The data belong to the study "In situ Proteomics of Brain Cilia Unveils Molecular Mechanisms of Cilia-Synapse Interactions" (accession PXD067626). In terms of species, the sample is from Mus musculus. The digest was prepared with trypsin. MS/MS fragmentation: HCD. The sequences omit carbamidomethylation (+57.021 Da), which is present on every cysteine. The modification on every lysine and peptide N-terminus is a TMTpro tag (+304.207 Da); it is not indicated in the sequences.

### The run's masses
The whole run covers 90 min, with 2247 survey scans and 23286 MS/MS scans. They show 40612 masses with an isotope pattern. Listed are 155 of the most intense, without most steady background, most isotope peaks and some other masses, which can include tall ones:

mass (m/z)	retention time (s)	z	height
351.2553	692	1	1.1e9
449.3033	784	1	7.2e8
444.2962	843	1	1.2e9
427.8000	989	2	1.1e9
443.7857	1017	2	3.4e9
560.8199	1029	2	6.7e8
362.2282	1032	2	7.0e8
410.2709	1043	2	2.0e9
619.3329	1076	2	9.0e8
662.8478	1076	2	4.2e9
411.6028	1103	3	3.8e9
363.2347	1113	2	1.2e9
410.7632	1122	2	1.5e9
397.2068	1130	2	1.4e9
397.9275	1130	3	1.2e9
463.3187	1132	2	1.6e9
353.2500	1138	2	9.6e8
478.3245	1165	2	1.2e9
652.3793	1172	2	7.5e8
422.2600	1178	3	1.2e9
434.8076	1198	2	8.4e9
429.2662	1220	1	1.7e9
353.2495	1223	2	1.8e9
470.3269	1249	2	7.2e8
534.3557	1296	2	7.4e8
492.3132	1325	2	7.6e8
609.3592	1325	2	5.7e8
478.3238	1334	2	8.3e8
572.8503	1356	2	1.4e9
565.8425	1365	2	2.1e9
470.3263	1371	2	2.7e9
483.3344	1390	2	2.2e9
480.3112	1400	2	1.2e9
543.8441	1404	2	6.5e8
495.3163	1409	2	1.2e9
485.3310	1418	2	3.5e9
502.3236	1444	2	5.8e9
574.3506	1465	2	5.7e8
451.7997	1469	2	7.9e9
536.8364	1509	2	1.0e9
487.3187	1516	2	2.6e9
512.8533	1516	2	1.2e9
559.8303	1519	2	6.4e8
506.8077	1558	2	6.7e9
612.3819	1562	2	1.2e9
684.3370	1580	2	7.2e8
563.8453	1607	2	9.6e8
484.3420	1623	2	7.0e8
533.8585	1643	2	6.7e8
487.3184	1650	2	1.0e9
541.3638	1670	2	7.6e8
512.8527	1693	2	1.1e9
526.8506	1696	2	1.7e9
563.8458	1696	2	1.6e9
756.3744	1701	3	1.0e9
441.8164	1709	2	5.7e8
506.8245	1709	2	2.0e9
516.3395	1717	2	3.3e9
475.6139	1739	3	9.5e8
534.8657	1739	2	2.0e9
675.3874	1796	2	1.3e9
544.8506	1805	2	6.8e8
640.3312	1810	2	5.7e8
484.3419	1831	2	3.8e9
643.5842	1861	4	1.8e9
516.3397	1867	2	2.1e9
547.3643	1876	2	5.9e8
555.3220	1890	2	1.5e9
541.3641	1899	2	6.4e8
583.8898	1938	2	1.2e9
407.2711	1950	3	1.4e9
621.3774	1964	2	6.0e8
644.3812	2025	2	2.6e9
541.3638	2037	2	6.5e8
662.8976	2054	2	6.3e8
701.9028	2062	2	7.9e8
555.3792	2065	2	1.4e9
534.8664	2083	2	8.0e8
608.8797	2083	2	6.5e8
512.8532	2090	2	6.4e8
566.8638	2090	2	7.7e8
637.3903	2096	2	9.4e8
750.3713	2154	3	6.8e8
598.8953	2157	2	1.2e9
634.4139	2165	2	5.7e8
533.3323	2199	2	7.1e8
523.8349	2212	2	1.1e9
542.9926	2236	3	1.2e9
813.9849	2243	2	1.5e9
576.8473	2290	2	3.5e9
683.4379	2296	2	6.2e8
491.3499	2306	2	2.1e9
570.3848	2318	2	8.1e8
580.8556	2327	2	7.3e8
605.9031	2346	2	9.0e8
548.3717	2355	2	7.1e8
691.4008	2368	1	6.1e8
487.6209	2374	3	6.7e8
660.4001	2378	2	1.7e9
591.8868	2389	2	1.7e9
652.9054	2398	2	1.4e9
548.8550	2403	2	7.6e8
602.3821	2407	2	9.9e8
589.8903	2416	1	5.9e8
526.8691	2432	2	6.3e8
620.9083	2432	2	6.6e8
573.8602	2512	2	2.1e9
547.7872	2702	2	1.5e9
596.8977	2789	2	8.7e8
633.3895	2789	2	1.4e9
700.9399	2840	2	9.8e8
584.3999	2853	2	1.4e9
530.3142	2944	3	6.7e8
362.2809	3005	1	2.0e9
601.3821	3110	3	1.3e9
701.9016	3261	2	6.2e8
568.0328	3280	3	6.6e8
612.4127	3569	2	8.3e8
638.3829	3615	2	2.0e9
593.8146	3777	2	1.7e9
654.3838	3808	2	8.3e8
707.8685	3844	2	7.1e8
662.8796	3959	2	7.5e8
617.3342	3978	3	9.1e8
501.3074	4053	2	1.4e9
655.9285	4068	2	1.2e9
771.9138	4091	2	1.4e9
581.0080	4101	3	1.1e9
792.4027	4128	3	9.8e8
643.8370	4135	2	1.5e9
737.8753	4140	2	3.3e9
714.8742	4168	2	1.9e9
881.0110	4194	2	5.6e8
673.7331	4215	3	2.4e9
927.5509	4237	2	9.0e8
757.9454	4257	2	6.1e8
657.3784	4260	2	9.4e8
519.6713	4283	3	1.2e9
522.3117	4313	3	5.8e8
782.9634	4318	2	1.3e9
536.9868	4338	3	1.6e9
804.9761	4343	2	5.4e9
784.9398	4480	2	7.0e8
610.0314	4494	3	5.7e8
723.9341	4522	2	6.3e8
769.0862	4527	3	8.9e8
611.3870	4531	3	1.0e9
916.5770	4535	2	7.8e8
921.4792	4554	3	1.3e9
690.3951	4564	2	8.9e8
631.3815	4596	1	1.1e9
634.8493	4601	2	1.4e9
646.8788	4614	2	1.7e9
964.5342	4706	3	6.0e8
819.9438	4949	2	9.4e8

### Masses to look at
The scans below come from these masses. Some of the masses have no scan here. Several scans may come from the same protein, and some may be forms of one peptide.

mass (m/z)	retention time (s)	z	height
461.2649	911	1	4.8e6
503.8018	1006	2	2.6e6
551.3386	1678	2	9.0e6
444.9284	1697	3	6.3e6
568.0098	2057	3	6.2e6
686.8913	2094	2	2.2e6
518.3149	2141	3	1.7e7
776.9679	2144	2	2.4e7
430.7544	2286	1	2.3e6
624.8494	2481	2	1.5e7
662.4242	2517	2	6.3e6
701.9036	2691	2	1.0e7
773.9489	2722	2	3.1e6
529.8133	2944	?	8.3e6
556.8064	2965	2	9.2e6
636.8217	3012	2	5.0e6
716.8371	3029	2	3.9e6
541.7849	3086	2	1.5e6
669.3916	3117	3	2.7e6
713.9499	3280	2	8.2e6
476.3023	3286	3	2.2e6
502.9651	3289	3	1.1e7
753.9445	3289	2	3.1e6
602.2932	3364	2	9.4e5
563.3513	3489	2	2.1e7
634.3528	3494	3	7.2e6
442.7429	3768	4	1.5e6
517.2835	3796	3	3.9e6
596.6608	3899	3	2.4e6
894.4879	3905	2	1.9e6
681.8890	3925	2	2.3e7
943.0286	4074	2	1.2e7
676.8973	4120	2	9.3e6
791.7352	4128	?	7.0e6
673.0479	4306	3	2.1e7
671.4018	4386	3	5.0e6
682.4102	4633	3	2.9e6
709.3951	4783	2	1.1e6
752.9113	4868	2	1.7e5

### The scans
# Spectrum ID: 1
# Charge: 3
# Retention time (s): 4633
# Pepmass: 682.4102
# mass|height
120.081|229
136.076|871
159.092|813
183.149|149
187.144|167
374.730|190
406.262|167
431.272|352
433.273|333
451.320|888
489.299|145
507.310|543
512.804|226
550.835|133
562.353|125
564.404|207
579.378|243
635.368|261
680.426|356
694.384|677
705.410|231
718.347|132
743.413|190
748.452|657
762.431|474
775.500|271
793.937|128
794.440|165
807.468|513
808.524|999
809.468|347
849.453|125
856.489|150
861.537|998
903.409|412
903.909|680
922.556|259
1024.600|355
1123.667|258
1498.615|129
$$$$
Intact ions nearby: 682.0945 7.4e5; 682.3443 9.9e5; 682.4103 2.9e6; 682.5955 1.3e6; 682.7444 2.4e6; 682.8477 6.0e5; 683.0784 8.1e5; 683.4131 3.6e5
Possible peptides: {"TATGLLYVIETQK": 0.80, "TTAGLLYVIETQK": 0.15}
The order of two neighbouring residues is in doubt.
Identified fragments (top candidate): 136.076 imm. Y | 406.262 b1 | 451.320 y1 | 562.353 y2-NH3 | 579.378 y2 | 635.368 b4 | 680.426 y3 | 748.452 b5 | 809.468 y4 | 861.537 b6 | 922.556 y5 | 1024.600 b7 | 1123.667 b8

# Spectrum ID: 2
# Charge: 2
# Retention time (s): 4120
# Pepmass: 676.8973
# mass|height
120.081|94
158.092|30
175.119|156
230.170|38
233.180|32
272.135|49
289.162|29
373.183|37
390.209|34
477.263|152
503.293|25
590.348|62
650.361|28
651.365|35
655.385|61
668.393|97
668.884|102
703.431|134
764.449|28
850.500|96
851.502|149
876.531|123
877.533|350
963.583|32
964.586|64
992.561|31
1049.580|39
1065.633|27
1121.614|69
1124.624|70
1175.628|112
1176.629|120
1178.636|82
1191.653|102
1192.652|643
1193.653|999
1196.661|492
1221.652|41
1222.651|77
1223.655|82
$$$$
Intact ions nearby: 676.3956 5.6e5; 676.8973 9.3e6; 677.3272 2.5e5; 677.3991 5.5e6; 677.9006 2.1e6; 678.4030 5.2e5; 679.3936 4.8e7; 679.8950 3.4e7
Possible peptides: {"GDLLFLTNR": 0.99}
Identified fragments: 120.081 imm. F | 158.092 y1-NH3 | 175.119 y1 | 272.135 y2-NH3 | 289.162 y2 | 373.183 y3-NH3 | 390.209 y3 | 477.263 b2 | 503.293 y4 | 590.348 b3 | 650.361 y5 | 703.431 b4 | 850.500 b5 | 876.531 y7 | 963.583 b6

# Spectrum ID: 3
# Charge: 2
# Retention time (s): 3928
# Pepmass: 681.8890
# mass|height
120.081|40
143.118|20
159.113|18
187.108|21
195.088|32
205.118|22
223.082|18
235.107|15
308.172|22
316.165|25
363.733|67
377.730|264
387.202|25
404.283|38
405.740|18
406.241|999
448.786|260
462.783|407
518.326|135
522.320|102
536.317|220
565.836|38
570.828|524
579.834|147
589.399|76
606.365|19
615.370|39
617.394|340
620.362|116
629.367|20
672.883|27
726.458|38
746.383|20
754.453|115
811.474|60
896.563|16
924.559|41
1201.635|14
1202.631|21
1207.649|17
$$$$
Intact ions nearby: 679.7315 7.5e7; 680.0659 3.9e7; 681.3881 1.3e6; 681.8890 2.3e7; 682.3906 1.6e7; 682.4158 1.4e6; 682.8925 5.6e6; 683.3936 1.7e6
Possible peptides: {"VNVHGIFSVS": 0.99}
Identified fragments: 120.081 imm. F | 187.108 y2-H2O | 195.088 internal HG | 205.118 y2 | 235.107 internal FS | 308.172 internal HGI | 404.283 b1 | 406.241 b5 2+ | 462.783 b6 2+ | 518.326 b2 | 536.317 b7 2+ | 570.828 b8-H2O 2+ | 579.834 b8 2+ | 589.399 a3 | 617.394 b3 | 620.362 b9-H2O 2+ | 629.367 b9 2+ | 672.883 prec-H2O 2+ | 726.458 a4 | 746.383 y7 | 754.453 b4 | 811.474 b5 | 896.563 a6 | 924.559 b6

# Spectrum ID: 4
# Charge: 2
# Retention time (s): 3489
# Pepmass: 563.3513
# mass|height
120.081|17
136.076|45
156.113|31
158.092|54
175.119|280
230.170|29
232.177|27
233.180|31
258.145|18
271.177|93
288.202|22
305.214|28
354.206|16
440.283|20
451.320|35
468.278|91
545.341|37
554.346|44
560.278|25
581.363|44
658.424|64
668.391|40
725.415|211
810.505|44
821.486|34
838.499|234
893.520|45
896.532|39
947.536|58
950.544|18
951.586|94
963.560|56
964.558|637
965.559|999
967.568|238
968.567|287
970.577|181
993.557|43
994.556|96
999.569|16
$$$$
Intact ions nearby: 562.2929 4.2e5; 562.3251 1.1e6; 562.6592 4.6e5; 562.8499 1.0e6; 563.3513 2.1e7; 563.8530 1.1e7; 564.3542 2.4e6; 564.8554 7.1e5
Possible peptides: {"YISGILR": 0.85, "YISGLLR": 0.10}
The I/L forms fit the peaks equally well.
Identified fragments (top candidate): 136.076 imm. Y | 158.092 y1-NH3 | 175.119 y1 | 258.145 internal ISG | 271.177 y2-NH3 | 288.202 y2 | 305.214 intact tag | 440.283 a1 | 468.278 b1 | 545.341 y5 | 554.346 prec-H2O 2+ | 581.363 b2 | 658.424 y6 | 668.391 b3 | 725.415 b4 | 810.505 a5 | 838.499 b5 | 951.586 b6

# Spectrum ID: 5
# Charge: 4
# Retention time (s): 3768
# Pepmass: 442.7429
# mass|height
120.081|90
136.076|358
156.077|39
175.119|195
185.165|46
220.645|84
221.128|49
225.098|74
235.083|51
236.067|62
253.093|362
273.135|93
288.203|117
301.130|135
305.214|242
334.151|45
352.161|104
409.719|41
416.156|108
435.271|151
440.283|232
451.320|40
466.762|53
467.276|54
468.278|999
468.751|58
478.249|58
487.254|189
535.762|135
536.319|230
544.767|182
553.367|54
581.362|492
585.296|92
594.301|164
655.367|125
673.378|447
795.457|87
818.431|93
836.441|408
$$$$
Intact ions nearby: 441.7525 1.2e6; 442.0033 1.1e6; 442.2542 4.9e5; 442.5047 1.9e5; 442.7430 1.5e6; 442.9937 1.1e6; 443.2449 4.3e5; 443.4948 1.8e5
Possible peptides: {"YLVDHYHTFLR": 0.99}
Identified fragments: 120.081 imm. F | 136.076 imm. Y | 175.119 y1 | 225.098 internal DH-CO | 253.093 internal DH | 273.135 internal HY-CO | 288.203 y2 | 301.130 internal HY | 305.214 intact tag | 352.161 internal VDH | 409.719 y6-H2O 2+ | 416.156 internal DHY | 435.271 y3 | 440.283 a1 | 466.762 b5 2+ | 468.278 b1 | 478.249 y7-H2O 2+ | 487.254 y7 2+ | 535.762 y8-H2O 2+ | 536.319 y4 | 544.767 y8 2+ | 553.367 a2 | 581.362 b2 | 585.296 y9-H2O 2+ | 594.301 y9 2+ | 655.367 y5-H2O | 673.378 y5 | 795.457 b4 | 818.431 y6-H2O | 836.441 y6

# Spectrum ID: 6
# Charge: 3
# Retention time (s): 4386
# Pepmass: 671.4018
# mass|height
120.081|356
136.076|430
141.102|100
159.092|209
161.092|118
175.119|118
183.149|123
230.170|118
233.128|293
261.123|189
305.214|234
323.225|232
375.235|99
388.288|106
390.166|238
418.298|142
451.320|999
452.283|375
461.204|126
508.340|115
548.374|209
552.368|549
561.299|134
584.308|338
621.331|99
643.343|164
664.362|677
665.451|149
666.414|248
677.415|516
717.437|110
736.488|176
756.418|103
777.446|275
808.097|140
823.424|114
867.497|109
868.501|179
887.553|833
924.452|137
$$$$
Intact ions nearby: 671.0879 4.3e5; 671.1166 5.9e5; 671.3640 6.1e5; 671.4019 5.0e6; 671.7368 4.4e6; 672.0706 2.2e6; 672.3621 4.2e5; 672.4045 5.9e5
Possible peptides: {"TISAPLPYEALTK": 0.98}
Identified fragments: 136.076 imm. Y | 305.214 intact tag | 390.166 internal PYE | 451.320 y1 | 461.204 internal PYEA | 552.368 y2 | 665.451 y3 | 677.415 b4 | 736.488 y4 | 887.553 b6

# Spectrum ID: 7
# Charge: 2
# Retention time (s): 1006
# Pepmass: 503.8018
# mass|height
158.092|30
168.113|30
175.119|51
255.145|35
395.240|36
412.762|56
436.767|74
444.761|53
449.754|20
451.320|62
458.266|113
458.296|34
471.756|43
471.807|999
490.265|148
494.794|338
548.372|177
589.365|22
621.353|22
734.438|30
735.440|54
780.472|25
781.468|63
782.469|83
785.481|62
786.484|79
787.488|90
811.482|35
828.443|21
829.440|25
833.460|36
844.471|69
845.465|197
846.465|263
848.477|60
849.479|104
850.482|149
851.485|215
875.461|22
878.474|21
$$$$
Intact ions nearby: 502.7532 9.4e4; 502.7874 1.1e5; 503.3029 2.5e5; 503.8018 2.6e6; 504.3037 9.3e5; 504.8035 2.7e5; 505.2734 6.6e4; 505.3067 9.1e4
Possible peptides: no reliable match

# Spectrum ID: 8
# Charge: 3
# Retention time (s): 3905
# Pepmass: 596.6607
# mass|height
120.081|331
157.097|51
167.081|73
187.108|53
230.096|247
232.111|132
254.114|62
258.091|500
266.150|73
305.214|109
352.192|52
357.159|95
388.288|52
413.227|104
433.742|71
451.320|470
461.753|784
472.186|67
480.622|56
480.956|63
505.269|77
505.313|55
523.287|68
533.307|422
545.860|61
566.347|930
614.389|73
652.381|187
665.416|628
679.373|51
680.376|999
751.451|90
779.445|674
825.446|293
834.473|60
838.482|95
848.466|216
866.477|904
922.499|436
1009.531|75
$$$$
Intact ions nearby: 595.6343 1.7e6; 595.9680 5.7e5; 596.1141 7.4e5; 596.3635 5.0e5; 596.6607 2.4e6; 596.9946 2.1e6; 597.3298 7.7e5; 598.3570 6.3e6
Possible peptides: {"PMFVSPCVDK": 0.99}
Identified fragments: 120.081 imm. F | 187.108 internal VS | 230.096 internal PC-CO | 258.091 internal PC | 305.214 intact tag | 357.159 internal PCV | 413.227 y4 2+ | 451.320 y1 | 461.753 y5 2+ | 472.186 internal PCVD | 505.269 y6 2+ | 505.313 a2 | 533.307 b2 | 566.347 y2 | 652.381 a3 | 665.416 y3 | 680.376 b3 | 751.451 a4 | 779.445 b4 | 825.446 y4 | 838.482 a5 | 848.466 b5-H2O | 866.477 b5 | 922.499 y5 | 1009.531 y6

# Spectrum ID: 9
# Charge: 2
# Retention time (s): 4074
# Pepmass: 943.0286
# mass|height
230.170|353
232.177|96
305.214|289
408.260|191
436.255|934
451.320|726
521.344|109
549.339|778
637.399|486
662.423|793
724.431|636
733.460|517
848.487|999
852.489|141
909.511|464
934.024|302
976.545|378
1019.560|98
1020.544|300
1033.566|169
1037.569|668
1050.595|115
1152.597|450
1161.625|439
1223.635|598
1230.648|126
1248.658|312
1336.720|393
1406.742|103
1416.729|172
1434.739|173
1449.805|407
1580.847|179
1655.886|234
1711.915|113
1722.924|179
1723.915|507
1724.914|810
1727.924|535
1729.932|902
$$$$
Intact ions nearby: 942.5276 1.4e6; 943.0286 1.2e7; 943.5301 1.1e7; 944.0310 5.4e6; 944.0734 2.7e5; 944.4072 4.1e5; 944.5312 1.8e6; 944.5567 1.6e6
Possible peptides: {"MLLADQGQSWK": 0.99}
Identified fragments: 305.214 intact tag | 408.260 a1 | 436.255 b1 | 451.320 y1 | 521.344 a2 | 549.339 b2 | 637.399 y2 | 662.423 b3 | 724.431 y3 | 733.460 b4 | 848.487 b5 | 852.489 y4 | 909.511 y5 | 934.024 prec-H2O 2+ | 976.545 b6 | 1019.560 y6-H2O | 1020.544 y6-NH3 | 1033.566 b7 | 1037.569 y6 | 1152.597 y7 | 1161.625 b8 | 1223.635 y8 | 1230.648 b9-H2O | 1248.658 b9 | 1336.720 y9 | 1406.742 a10 | 1416.729 b10-H2O | 1434.739 b10 | 1449.805 y10

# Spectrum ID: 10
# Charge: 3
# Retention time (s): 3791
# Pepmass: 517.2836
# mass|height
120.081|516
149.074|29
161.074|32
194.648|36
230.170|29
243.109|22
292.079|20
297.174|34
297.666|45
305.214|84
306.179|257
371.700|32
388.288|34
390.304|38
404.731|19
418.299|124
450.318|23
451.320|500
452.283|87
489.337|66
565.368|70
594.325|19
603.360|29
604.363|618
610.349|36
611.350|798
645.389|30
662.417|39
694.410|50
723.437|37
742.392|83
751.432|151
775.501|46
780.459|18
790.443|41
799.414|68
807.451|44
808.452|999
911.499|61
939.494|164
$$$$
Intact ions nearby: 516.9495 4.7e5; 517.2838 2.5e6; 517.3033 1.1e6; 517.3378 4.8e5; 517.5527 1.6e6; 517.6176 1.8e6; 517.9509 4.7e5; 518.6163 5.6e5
Possible peptides: {"IADFGMCK": 0.50, "LADFGMCK": 0.50}
The I/L forms fit the peaks equally well.
Identified fragments (top candidate): 120.081 imm. F | 292.079 internal MC | 297.666 y2-NH3 2+ | 305.214 intact tag | 306.179 y2 2+ | 371.700 y3 2+ | 390.304 a1 | 418.299 b1 | 451.320 y1 | 489.337 b2 | 594.325 y2-NH3 | 604.363 b3 | 611.350 y2 | 723.437 a4 | 742.392 y3 | 751.432 b4 | 780.459 a5 | 790.443 b5-H2O | 799.414 y4 | 808.452 b5 | 911.499 a6 | 939.494 b6

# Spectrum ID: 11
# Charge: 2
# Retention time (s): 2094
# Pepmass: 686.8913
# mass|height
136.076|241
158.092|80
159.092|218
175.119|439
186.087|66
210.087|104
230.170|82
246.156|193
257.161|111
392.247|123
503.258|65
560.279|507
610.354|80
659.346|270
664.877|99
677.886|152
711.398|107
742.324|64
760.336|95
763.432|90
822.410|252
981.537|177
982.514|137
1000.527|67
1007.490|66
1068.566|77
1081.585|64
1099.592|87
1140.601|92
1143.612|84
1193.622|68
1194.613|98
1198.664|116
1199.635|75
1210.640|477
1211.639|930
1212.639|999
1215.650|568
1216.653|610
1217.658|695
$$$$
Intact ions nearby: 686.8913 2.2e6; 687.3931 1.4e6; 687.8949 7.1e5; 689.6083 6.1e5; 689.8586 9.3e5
Possible peptides: {"SAFTTSTVVR": 0.99}
Identified fragments: 158.092 y1-NH3 | 175.119 y1 | 257.161 y2-NH3 | 392.247 b1 | 610.354 b3 | 677.886 prec-H2O 2+ | 711.398 b4 | 763.432 y7 | 981.537 y9 | 982.514 b7-H2O | 1000.527 b7 | 1081.585 b8-H2O | 1099.592 b8 | 1198.664 b9

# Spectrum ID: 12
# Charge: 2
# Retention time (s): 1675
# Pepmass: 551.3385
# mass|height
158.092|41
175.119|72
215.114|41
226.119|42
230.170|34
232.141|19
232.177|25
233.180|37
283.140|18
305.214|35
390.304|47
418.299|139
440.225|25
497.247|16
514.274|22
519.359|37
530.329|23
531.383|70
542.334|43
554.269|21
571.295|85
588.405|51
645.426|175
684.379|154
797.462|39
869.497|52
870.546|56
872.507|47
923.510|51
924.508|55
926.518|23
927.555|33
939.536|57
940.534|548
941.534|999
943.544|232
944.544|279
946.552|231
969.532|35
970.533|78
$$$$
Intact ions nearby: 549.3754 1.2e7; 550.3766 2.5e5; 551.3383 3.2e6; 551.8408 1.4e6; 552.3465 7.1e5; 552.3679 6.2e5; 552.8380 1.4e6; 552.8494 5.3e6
Possible peptides: {"LLGGPQGR": 0.99}
Identified fragments: 158.092 y1-NH3 | 175.119 y1 | 215.114 y2-NH3 | 232.141 y2 | 283.140 internal GPQ | 305.214 intact tag | 390.304 a1 | 418.299 b1 | 440.225 y4-NH3 | 497.247 y5-NH3 | 514.274 y5 | 531.383 b2 | 542.334 prec-H2O 2+ | 554.269 y6-NH3 | 571.295 y6 | 588.405 b3 | 645.426 b4 | 684.379 y7 | 927.555 b7

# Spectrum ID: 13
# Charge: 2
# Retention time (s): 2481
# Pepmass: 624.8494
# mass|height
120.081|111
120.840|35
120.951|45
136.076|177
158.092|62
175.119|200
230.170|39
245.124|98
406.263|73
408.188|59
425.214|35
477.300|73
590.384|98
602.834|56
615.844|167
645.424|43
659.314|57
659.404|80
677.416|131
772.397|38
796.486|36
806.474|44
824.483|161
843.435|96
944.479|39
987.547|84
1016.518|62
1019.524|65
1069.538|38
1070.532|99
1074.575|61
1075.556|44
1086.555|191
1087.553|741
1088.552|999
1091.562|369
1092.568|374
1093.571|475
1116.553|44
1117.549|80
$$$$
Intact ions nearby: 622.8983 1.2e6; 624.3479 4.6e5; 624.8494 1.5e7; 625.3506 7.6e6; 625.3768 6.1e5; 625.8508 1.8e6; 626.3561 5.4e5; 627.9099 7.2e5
Possible peptides: {"TAISFYSR": 0.99}
Identified fragments: 120.081 imm. F | 136.076 imm. Y | 158.092 y1-NH3 | 175.119 y1 | 245.124 y2-NH3 | 406.263 b1 | 408.188 y3-NH3 | 425.214 y3 | 477.300 b2 | 590.384 b3 | 615.844 prec-H2O 2+ | 659.314 y5 | 659.404 b4-H2O | 677.416 b4 | 772.397 y6 | 796.486 a5 | 806.474 b5-H2O | 824.483 b5 | 843.435 y7 | 987.547 b6 | 1074.575 b7

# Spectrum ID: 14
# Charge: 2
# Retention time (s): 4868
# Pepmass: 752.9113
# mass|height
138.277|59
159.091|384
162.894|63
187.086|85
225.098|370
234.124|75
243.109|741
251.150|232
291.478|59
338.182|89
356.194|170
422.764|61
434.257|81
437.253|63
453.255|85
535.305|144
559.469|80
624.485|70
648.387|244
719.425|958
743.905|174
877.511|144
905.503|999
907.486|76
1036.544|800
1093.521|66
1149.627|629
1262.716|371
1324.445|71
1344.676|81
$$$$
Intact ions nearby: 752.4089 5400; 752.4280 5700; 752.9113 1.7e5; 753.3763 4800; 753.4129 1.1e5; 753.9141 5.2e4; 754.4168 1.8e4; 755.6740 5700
Possible peptides: {"ETLAWMILHS": 0.99}
Identified fragments: 159.091 imm. W | 225.098 y2-H2O | 243.109 y2 | 251.150 internal LH | 338.182 y3-H2O | 356.194 y3 | 434.257 b1 | 535.305 b2 | 648.387 b3 | 719.425 b4 | 743.905 prec-H2O 2+ | 877.511 a5 | 905.503 b5 | 1036.544 b6 | 1149.627 b7 | 1262.716 b8

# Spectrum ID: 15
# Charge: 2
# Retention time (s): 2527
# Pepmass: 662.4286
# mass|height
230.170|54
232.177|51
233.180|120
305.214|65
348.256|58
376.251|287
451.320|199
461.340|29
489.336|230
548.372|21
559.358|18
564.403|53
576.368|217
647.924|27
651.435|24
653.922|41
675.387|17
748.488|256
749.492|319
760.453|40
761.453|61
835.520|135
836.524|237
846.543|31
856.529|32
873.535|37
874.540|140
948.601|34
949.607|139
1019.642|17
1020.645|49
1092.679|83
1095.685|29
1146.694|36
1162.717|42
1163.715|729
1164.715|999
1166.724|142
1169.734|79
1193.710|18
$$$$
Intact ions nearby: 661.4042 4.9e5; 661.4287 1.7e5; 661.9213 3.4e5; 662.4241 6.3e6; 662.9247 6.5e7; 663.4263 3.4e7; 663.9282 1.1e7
Possible peptides: {"AISPSIK": 0.95}
Identified fragments: 305.214 intact tag | 348.256 a1 | 376.251 b1 | 451.320 y1 | 461.340 a2 | 489.336 b2 | 548.372 a3 | 564.403 y2 | 576.368 b3 | 651.435 y3 | 748.488 y4 | 760.453 b5 | 835.520 y5 | 873.535 b6 | 948.601 y6

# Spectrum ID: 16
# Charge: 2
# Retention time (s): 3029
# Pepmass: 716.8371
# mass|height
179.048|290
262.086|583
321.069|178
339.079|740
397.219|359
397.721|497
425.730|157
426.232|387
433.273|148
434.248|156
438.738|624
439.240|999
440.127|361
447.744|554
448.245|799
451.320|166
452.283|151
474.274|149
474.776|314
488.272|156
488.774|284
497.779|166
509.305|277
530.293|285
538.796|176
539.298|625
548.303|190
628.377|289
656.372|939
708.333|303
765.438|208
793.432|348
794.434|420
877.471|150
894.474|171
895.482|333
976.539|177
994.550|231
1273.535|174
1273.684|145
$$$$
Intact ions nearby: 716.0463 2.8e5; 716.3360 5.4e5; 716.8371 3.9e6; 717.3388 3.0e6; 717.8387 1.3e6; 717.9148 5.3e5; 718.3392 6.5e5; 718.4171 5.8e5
Possible peptides: {"FGFHTVTCC": 0.99}
Identified fragments: 179.048 y1 | 262.086 internal TC | 321.069 y2-H2O | 339.079 y2 | 397.219 b4 2+ | 438.738 b5-H2O 2+ | 440.127 y3 | 447.744 b5 2+ | 452.283 b1 | 488.272 b6-H2O 2+ | 509.305 b2 | 538.796 b7-H2O 2+ | 628.377 a3 | 656.372 b3 | 765.438 a4 | 793.432 b4 | 894.474 b5

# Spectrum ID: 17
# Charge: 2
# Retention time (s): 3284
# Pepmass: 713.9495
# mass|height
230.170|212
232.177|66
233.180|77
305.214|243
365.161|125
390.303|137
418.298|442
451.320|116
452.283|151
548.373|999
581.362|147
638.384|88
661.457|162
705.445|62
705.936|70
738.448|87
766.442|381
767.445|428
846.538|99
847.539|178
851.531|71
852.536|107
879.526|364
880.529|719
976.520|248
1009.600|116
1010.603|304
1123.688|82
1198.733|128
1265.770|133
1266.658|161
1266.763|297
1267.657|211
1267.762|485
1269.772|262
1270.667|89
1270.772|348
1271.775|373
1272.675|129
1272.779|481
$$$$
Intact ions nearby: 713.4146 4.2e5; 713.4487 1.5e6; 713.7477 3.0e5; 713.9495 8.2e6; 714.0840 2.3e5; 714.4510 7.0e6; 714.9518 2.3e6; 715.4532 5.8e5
Possible peptides: {"LYGQLPK": 0.99}
Identified fragments: 305.214 intact tag | 390.303 a1 | 418.298 b1 | 451.320 y1 | 548.373 y2 | 581.362 b2 | 638.384 b3 | 661.457 y3 | 738.448 a4 | 766.442 b4 | 846.538 y5 | 851.531 a5 | 879.526 b5 | 1009.600 y6

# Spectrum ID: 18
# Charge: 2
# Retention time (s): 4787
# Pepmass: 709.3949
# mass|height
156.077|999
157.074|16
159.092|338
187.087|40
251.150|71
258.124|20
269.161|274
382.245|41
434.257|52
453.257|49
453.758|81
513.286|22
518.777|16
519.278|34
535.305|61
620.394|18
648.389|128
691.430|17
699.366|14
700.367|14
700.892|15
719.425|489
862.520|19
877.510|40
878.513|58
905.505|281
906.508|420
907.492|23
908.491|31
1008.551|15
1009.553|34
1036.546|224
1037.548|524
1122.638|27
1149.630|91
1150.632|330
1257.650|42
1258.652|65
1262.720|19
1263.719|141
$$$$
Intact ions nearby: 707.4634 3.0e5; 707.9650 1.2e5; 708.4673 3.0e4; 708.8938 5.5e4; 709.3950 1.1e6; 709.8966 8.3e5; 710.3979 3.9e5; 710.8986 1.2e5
Compared with scan 14, this peptide measures about 87.03 Da lighter. Shared peaks include that scan's b1, b2, b3, b4, b5, b6, b7 and b8. Shifted by that mass: scan 14's y2 to 156.077 (y1 here), y3 to 269.161 (y2 here).
Possible peptides: {"ETLAWMILH": 0.99}
Identified fragments: 156.077 y1 | 159.092 imm. W | 251.150 y2-H2O | 258.124 internal AW | 269.161 y2 | 382.245 y3 | 434.257 b1 | 513.286 y4 | 535.305 b2 | 620.394 a3 | 648.389 b3 | 691.430 a4 | 699.366 y5 | 719.425 b4 | 877.510 a5 | 905.505 b5 | 1008.551 a6 | 1036.546 b6 | 1149.630 b7 | 1262.720 b8

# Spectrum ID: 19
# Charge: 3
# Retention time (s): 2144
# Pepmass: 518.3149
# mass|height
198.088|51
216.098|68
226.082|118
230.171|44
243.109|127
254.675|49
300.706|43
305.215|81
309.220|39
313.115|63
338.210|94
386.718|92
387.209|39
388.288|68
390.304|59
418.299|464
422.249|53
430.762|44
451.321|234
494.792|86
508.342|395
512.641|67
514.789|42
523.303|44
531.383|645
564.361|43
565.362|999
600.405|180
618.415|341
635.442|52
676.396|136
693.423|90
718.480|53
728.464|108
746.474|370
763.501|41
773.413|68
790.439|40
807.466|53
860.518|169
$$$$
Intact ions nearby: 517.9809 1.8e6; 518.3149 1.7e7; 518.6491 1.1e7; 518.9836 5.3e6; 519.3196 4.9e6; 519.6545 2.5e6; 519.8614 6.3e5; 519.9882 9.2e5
Possible peptides: {"LLSQNQGGK": 0.99}
Identified fragments: 198.088 internal SQ-H2O | 216.098 internal SQ | 243.109 internal QN | 254.675 y2 2+ | 305.215 intact tag | 390.304 a1 | 418.299 b1 | 451.321 y1 | 508.342 y2 | 512.641 prec-NH3 3+ | 531.383 b2 | 565.362 y3 | 600.405 b3-H2O | 618.415 b3 | 676.396 y4-NH3 | 693.423 y4 | 718.480 a4 | 728.464 b4-H2O | 746.474 b4 | 790.439 y5-NH3 | 807.466 y5 | 860.518 b5

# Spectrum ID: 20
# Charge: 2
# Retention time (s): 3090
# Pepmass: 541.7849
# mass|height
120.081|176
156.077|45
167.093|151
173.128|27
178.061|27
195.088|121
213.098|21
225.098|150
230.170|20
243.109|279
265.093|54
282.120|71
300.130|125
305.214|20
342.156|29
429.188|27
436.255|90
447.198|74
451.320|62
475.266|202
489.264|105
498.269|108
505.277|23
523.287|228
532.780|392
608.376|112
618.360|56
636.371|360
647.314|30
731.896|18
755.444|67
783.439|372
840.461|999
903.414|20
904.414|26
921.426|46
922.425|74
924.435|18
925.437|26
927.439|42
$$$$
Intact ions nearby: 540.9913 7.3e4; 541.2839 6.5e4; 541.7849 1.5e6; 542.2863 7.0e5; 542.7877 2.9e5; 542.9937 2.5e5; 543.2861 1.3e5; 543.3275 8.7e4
Possible peptides: {"MSIFGHS": 0.99}
Identified fragments: 120.081 imm. F | 167.093 internal GH-CO | 195.088 internal GH | 225.098 y2-H2O | 243.109 y2 | 282.120 y3-H2O | 300.130 y3 | 305.214 intact tag | 342.156 internal FGH | 429.188 y4-H2O | 436.255 b1 | 447.198 y4 | 489.264 b6 2+ | 505.277 b2-H2O | 523.287 b2 | 532.780 prec-H2O 2+ | 608.376 a3 | 618.360 b3-H2O | 636.371 b3 | 647.314 y6 | 755.444 a4 | 783.439 b4 | 840.461 b5

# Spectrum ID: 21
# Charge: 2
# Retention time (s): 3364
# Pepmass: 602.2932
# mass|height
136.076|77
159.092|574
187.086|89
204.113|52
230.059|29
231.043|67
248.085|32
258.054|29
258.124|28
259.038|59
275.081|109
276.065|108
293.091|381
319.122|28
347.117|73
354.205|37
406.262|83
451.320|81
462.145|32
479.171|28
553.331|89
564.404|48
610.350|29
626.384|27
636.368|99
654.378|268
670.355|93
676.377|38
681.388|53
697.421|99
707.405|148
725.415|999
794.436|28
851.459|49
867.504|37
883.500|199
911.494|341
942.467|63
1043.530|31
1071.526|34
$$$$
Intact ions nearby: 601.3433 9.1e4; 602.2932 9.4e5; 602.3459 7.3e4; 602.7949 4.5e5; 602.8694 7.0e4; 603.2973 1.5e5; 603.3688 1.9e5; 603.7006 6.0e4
Possible peptides: {"TFTAWCN": 0.99}
Identified fragments: 159.092 imm. W | 258.124 internal AW | 275.081 y2-H2O | 276.065 y2-NH3 | 293.091 y2 | 319.122 internal WC-CO | 347.117 internal WC | 406.262 b1 | 462.145 y3-NH3 | 479.171 y3 | 553.331 b2 | 626.384 a3 | 636.368 b3-H2O | 654.378 b3 | 697.421 a4 | 707.405 b4-H2O | 725.415 b4 | 883.500 a5 | 911.494 b5 | 1043.530 a6 | 1071.526 b6

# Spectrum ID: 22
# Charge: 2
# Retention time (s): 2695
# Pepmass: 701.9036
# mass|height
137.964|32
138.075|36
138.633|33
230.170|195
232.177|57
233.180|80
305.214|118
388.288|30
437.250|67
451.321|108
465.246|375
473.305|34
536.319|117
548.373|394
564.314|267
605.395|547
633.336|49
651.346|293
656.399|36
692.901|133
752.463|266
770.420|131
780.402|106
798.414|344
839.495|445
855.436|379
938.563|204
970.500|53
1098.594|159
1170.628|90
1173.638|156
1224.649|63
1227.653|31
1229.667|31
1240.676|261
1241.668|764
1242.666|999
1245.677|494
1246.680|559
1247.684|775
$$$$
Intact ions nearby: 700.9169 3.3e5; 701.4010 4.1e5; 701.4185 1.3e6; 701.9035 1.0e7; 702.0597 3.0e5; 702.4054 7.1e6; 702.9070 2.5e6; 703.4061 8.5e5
Possible peptides: {"CVSFGPK": 0.99}
Identified fragments: 305.214 intact tag | 437.250 a1 | 451.321 y1 | 465.246 b1 | 536.319 a2 | 548.373 y2 | 564.314 b2 | 605.395 y3 | 633.336 b3-H2O | 651.346 b3 | 692.901 prec-H2O 2+ | 752.463 y4 | 770.420 a4 | 780.402 b4-H2O | 798.414 b4 | 839.495 y5 | 855.436 b5 | 938.563 y6

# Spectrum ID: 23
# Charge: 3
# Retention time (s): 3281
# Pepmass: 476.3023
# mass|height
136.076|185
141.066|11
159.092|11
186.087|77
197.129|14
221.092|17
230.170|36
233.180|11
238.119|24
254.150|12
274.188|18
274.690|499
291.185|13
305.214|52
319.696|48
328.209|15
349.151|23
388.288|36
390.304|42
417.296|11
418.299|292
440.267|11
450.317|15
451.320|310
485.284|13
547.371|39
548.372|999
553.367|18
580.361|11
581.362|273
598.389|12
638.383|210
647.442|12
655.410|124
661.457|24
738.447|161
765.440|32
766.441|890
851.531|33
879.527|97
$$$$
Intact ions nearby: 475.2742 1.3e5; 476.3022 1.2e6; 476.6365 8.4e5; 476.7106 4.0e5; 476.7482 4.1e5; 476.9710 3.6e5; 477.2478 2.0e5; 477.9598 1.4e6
The same neutral mass as scan 17, at another charge and at about the same time. Shared peaks include that scan's b1, b2, b3, b4, b5, y1, y2 and y3.
Possible peptides: {"LYGQLPK": 0.99}
Identified fragments: 136.076 imm. Y | 186.087 internal GQ | 221.092 internal YG | 274.690 y2 2+ | 305.214 intact tag | 349.151 internal YGQ | 390.304 a1 | 418.299 b1 | 451.320 y1 | 548.372 y2 | 553.367 a2 | 581.362 b2 | 638.383 b3 | 661.457 y3 | 738.447 a4 | 766.441 b4 | 851.531 a5 | 879.527 b5

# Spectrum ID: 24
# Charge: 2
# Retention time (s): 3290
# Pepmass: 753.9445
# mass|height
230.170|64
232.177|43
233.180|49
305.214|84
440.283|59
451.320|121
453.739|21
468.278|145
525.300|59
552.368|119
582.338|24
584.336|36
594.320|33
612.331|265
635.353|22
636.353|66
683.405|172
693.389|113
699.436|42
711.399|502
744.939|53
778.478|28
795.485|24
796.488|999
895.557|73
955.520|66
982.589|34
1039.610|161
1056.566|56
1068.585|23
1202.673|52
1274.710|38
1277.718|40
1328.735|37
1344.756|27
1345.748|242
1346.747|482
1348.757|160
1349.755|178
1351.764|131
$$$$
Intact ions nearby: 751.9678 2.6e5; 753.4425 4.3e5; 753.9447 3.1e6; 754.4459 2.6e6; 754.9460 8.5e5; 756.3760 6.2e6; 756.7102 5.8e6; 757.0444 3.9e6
Possible peptides: {"YGSVPFTK": 0.99}
Identified fragments: 305.214 intact tag | 440.283 a1 | 451.320 y1 | 468.278 b1 | 525.300 b2 | 552.368 y2 | 584.336 a3 | 594.320 b3-H2O | 612.331 b3 | 683.405 a4 | 693.389 b4-H2O | 699.436 y3 | 711.399 b4 | 744.939 prec-H2O 2+ | 778.478 y4-H2O | 796.488 y4 | 895.557 y5 | 955.520 b6 | 982.589 y6 | 1039.610 y7 | 1056.566 b7

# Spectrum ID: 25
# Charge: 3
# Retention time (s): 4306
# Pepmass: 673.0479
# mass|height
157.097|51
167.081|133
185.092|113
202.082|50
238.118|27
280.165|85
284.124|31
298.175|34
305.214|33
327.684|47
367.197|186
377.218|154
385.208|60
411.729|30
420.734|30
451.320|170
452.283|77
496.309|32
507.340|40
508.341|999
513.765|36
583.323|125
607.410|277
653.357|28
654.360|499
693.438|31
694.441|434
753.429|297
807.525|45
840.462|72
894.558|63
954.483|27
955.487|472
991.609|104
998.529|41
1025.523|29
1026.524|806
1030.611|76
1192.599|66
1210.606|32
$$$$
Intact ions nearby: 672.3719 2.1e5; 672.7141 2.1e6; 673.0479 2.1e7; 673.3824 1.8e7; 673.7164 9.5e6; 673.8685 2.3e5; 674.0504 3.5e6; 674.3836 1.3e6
Possible peptides: {"FMAVSDAPSLSVGK": 0.99}
Identified fragments: 157.097 internal VG | 167.081 internal PS-H2O | 185.092 internal PS | 280.165 internal PSL-H2O | 284.124 internal DAP | 298.175 internal PSL | 305.214 intact tag | 385.208 internal PSLS | 451.320 y1 | 452.283 b1 | 496.309 y7 2+ | 508.341 y2 | 583.323 b2 | 607.410 y3 | 654.360 b3 | 694.441 y4 | 753.429 b4 | 807.525 y5 | 840.462 b5 | 894.558 y6 | 955.487 b6 | 991.609 y7 | 998.529 a7 | 1026.524 b7 | 1192.599 b9-H2O | 1210.606 b9

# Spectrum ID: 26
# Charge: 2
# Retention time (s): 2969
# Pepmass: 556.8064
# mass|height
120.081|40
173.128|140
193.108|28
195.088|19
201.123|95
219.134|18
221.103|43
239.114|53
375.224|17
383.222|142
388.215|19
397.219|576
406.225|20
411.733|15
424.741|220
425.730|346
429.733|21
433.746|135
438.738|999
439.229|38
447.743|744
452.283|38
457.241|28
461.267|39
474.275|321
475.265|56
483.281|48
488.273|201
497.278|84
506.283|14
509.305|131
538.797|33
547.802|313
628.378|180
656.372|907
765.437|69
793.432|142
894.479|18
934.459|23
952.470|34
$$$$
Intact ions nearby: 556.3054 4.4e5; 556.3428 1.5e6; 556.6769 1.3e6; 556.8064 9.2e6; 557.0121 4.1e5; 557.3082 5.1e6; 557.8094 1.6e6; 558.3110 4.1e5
Relative to scan 16, this peptide measures about 320.06 Da lighter. The peaks in common include that scan's b1, b2, b3, b4, b4 2+, b5 and b5 2+.
Possible peptides: {"FGFHTVT": 0.98}
Identified fragments: 120.081 imm. F | 201.123 y2-H2O | 219.134 y2 | 221.103 internal HT-H2O | 239.114 internal HT | 388.215 b4-H2O 2+ | 397.219 b4 2+ | 438.738 b5-H2O 2+ | 439.229 y4-H2O | 447.743 b5 2+ | 452.283 b1 | 457.241 y4 | 488.273 b6-H2O 2+ | 497.278 b6 2+ | 509.305 b2 | 547.802 prec-H2O 2+ | 628.378 a3 | 656.372 b3 | 765.437 a4 | 793.432 b4 | 894.479 b5

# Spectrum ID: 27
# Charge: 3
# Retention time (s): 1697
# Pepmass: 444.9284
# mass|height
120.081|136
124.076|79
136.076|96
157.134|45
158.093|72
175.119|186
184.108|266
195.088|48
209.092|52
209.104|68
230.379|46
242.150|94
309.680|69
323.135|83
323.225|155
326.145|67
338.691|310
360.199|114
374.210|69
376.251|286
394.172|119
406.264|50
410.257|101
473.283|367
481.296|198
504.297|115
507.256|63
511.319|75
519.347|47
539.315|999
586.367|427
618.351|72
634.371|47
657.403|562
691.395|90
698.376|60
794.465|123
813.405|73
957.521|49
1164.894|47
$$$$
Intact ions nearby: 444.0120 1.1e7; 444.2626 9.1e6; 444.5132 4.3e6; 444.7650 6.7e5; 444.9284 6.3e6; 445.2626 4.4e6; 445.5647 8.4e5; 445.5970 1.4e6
Possible peptides: {"AYHAILQGR": 0.99}
Identified fragments: 136.076 imm. Y | 158.093 y1-NH3 | 175.119 y1 | 209.104 internal HA | 242.150 internal LQ | 338.691 b3 2+ | 360.199 y3 | 374.210 b4 2+ | 376.251 b1 | 473.283 y4 | 511.319 a2 | 539.315 b2 | 586.367 y5 | 657.403 y6 | 794.465 y7 | 957.521 y8

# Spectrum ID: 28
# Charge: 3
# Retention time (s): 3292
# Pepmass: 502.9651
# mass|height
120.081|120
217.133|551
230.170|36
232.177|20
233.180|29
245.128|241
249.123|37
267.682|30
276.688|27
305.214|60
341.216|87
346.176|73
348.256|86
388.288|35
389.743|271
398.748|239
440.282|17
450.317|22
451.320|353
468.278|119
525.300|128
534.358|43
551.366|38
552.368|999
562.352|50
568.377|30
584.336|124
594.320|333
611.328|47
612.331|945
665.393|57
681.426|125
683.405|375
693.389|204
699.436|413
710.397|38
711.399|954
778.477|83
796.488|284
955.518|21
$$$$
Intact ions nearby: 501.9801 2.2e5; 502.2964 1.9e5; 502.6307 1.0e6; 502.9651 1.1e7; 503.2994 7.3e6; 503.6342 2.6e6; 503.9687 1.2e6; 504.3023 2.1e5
Same neutral mass as scan 24, at another charge and at about the same time. Recurring here: scan 24's b2, b3, b4, b6, y1, y2, y3 and y4.
Possible peptides: {"YGSVPFTK": 0.99}
Identified fragments: 120.081 imm. F | 217.133 internal PF-CO | 245.128 internal PF | 249.123 internal FT | 267.682 y2-H2O 2+ | 276.688 y2 2+ | 305.214 intact tag | 341.216 y3-H2O 2+ | 346.176 internal PFT | 389.743 y4-H2O 2+ | 398.748 y4 2+ | 440.282 a1 | 451.320 y1 | 468.278 b1 | 525.300 b2 | 534.358 y2-H2O | 552.368 y2 | 584.336 a3 | 594.320 b3-H2O | 612.331 b3 | 681.426 y3-H2O | 683.405 a4 | 693.389 b4-H2O | 699.436 y3 | 711.399 b4 | 778.477 y4-H2O | 796.488 y4 | 955.518 b6

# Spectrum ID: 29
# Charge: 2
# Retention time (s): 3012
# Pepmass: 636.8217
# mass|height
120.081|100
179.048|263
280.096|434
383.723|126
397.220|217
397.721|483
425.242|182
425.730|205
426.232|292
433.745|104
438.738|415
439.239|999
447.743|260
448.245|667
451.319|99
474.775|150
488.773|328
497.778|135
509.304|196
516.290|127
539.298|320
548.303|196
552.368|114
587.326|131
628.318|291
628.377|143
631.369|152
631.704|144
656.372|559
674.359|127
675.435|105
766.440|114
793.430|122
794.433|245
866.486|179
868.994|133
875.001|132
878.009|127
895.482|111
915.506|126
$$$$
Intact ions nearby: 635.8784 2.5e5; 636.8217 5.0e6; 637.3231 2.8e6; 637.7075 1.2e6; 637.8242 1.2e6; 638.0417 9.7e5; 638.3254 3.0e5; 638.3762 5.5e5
Relative to scan 26, this peptide measures about 160.03 Da heavier. The peaks in common include scan 26's b2, b3, b4, b4 2+ and b5 2+.
Possible peptides: {"FGFHTVTC": 0.99}
Identified fragments: 120.081 imm. F | 179.048 y1 | 280.096 y2 | 397.220 b4 2+ | 438.738 b5-H2O 2+ | 447.743 b5 2+ | 509.304 b2 | 628.377 a3 | 656.372 b3 | 793.430 b4

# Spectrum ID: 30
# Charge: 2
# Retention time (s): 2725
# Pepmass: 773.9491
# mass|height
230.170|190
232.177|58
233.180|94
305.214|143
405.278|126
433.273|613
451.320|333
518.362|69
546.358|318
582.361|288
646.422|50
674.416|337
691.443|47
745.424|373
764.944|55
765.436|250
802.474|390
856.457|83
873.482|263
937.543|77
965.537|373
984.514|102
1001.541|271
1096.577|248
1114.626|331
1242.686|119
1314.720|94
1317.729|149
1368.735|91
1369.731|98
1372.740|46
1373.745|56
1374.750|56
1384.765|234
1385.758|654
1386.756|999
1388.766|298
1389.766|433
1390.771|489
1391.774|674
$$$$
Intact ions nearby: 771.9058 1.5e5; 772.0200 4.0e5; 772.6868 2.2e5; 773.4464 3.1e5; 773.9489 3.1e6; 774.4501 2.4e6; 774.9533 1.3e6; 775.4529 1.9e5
Possible peptides: {"QIQQYMK": 0.99}
Identified fragments: 305.214 intact tag | 405.278 a1 | 433.273 b1 | 451.320 y1 | 518.362 a2 | 546.358 b2 | 582.361 y2 | 646.422 a3 | 674.416 b3 | 745.424 y3 | 764.944 prec-H2O 2+ | 765.436 prec-NH3 2+ | 802.474 b4 | 856.457 y4-NH3 | 873.482 y4 | 937.543 a5 | 965.537 b5 | 984.514 y5-NH3 | 1001.541 y5 | 1096.577 b6 | 1114.626 y6

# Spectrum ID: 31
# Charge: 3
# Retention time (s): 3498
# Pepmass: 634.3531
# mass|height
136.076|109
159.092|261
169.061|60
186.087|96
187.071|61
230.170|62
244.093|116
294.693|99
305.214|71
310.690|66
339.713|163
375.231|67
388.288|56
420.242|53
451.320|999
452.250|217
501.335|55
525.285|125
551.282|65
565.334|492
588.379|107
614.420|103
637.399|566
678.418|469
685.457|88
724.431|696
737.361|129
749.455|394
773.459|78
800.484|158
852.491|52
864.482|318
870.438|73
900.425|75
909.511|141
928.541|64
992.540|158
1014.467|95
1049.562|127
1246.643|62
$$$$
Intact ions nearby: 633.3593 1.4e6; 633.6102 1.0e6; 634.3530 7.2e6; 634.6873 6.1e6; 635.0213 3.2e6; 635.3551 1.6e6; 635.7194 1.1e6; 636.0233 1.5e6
Against scan 9, the neutral mass is about 15.99 Da heavier. Shared peaks include scan 9's y1, y2, y3, y4 and y5. Shifted by that mass: scan 9's b1 to 452.250, b2 to 565.334, b3 to 678.418, b4 to 749.455, b5 to 864.482.
Possible peptides: {"M[Oxidation]LLADQGQSWK": 0.99}
Identified fragments: 159.092 imm. W | 186.087 internal QG | 187.071 internal AD | 244.093 internal DQ | 305.214 intact tag | 310.690 y2-NH3 2+ | 451.320 y1 | 452.250 b1 | 501.335 b2-CH4SO | 565.334 b2 | 614.420 b3-CH4SO | 637.399 y2 | 678.418 b3 | 685.457 b4-CH4SO | 724.431 y3 | 749.455 b4 | 800.484 b5-CH4SO | 852.491 y4 | 864.482 b5 | 909.511 y5 | 928.541 b6-CH4SO | 992.540 b6 | 1049.562 b7 | 1246.643 b9-H2O
Looks chimeric with: DMWYNLGQHK/3 at m/z 634.01, with 551.282 b2 | 588.379 y2 | 737.361 b3 | 773.459 y4 | 900.425 b4 | 1014.467 b5

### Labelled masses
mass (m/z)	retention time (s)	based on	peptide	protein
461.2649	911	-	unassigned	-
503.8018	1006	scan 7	unassigned	-
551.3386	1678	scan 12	LLGGPQGR	Cars1
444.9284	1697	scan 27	AYHAILQGR	Focad
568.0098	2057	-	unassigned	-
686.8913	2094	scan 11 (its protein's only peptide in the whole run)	SAFTTSTVVR	Grm5 (rests on one peptide)
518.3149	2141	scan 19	LLSQNQGGK	Gstp2 (or a close relative)
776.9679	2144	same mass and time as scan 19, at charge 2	LLSQNQGGK	Gstp2 (or a close relative)
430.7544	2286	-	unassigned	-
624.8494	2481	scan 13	TAISFYSR	Vps13a
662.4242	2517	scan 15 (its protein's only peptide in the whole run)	AISPSIK	Ints1 (rests on one peptide)
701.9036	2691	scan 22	CVSFGPK	Hspa4
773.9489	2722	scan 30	QIQQYMK	Hspa4
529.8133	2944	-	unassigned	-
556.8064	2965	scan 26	FGFHTVT	Fn3k
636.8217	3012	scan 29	FGFHTVTC	Fn3k
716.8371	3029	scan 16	FGFHTVTCC	Fn3k
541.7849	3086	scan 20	MSIFGHS	Esd
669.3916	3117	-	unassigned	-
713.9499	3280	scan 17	LYGQLPK	Gstp2 (or a close relative)
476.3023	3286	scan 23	LYGQLPK	Gstp2 (or a close relative)
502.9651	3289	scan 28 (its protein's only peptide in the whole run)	YGSVPFTK	Exoc7 (rests on one peptide)
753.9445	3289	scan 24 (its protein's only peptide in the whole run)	YGSVPFTK	Exoc7 (rests on one peptide)
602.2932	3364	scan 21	TFTAWCN	Actn4 (or a close relative)
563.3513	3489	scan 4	YISGILR	Phka1 (or a close relative)
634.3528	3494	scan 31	M[Oxidation]LLADQGQSWK	Gstp2 (or a close relative)
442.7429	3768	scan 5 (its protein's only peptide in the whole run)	YLVDHYHTFLR	Tmem254 (rests on one peptide)
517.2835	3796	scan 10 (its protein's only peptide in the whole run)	IADFGMCK (I or L uncertain)	Prkce (or a close relative) (rests on one peptide)
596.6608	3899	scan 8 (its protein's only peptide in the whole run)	PMFVSPCVDK	Sart3 (rests on one peptide)
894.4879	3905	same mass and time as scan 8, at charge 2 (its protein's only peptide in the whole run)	PMFVSPCVDK	Sart3 (rests on one peptide)
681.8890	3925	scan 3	VNVHGIFSVS	Hspa4
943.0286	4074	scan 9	MLLADQGQSWK	Gstp2 (or a close relative)
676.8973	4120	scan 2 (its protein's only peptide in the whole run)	GDLLFLTNR	Sec11a (rests on one peptide)
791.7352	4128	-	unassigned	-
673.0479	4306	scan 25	FMAVSDAPSLSVGK	Focad
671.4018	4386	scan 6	TISAPLPYEALTK	Phka1
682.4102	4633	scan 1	TATGLLYVIETQK (uncertain)	Vps13a, if the peptide is right
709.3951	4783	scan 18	ETLAWMILH	Focad
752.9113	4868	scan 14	ETLAWMILHS	Focad

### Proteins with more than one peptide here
- Scans 3, 22 and 30: 3 peptides of Heat shock 70 kDa protein 4 (Hspa4, Q61316). These scans cover residues 38-44, 484-493 and 706-712 of its 841 residues.
- Scans 4 and 6: 2 peptides of Phosphorylase b kinase regulatory subunit alpha, skeletal muscle isoform (Phka1, P18826). These scans cover residues 829-835 and 867-879 of its 1241 residues. 1 of the peptides could also come from a close relative.
- Scans 9, 17, 19, 23 and 31: 3 peptides of Glutathione S-transferase P 2 (Gstp2, P46425). These scans cover residues 20-30, 49-55 and 133-141 of its 210 residues. Each could also come from a close relative.
- Scans 14, 18, 25 and 27: 4 peptides of Focadhesin (Focad, A2AKG8). These scans cover residues 564-577, 897-905 and 1611-1620 of its 1798 residues.
- Scans 16, 26 and 29: 3 peptides of Fructosamine-3-kinase (Fn3k, Q9ER35). These scans cover residues 143-151 of its 309 residues.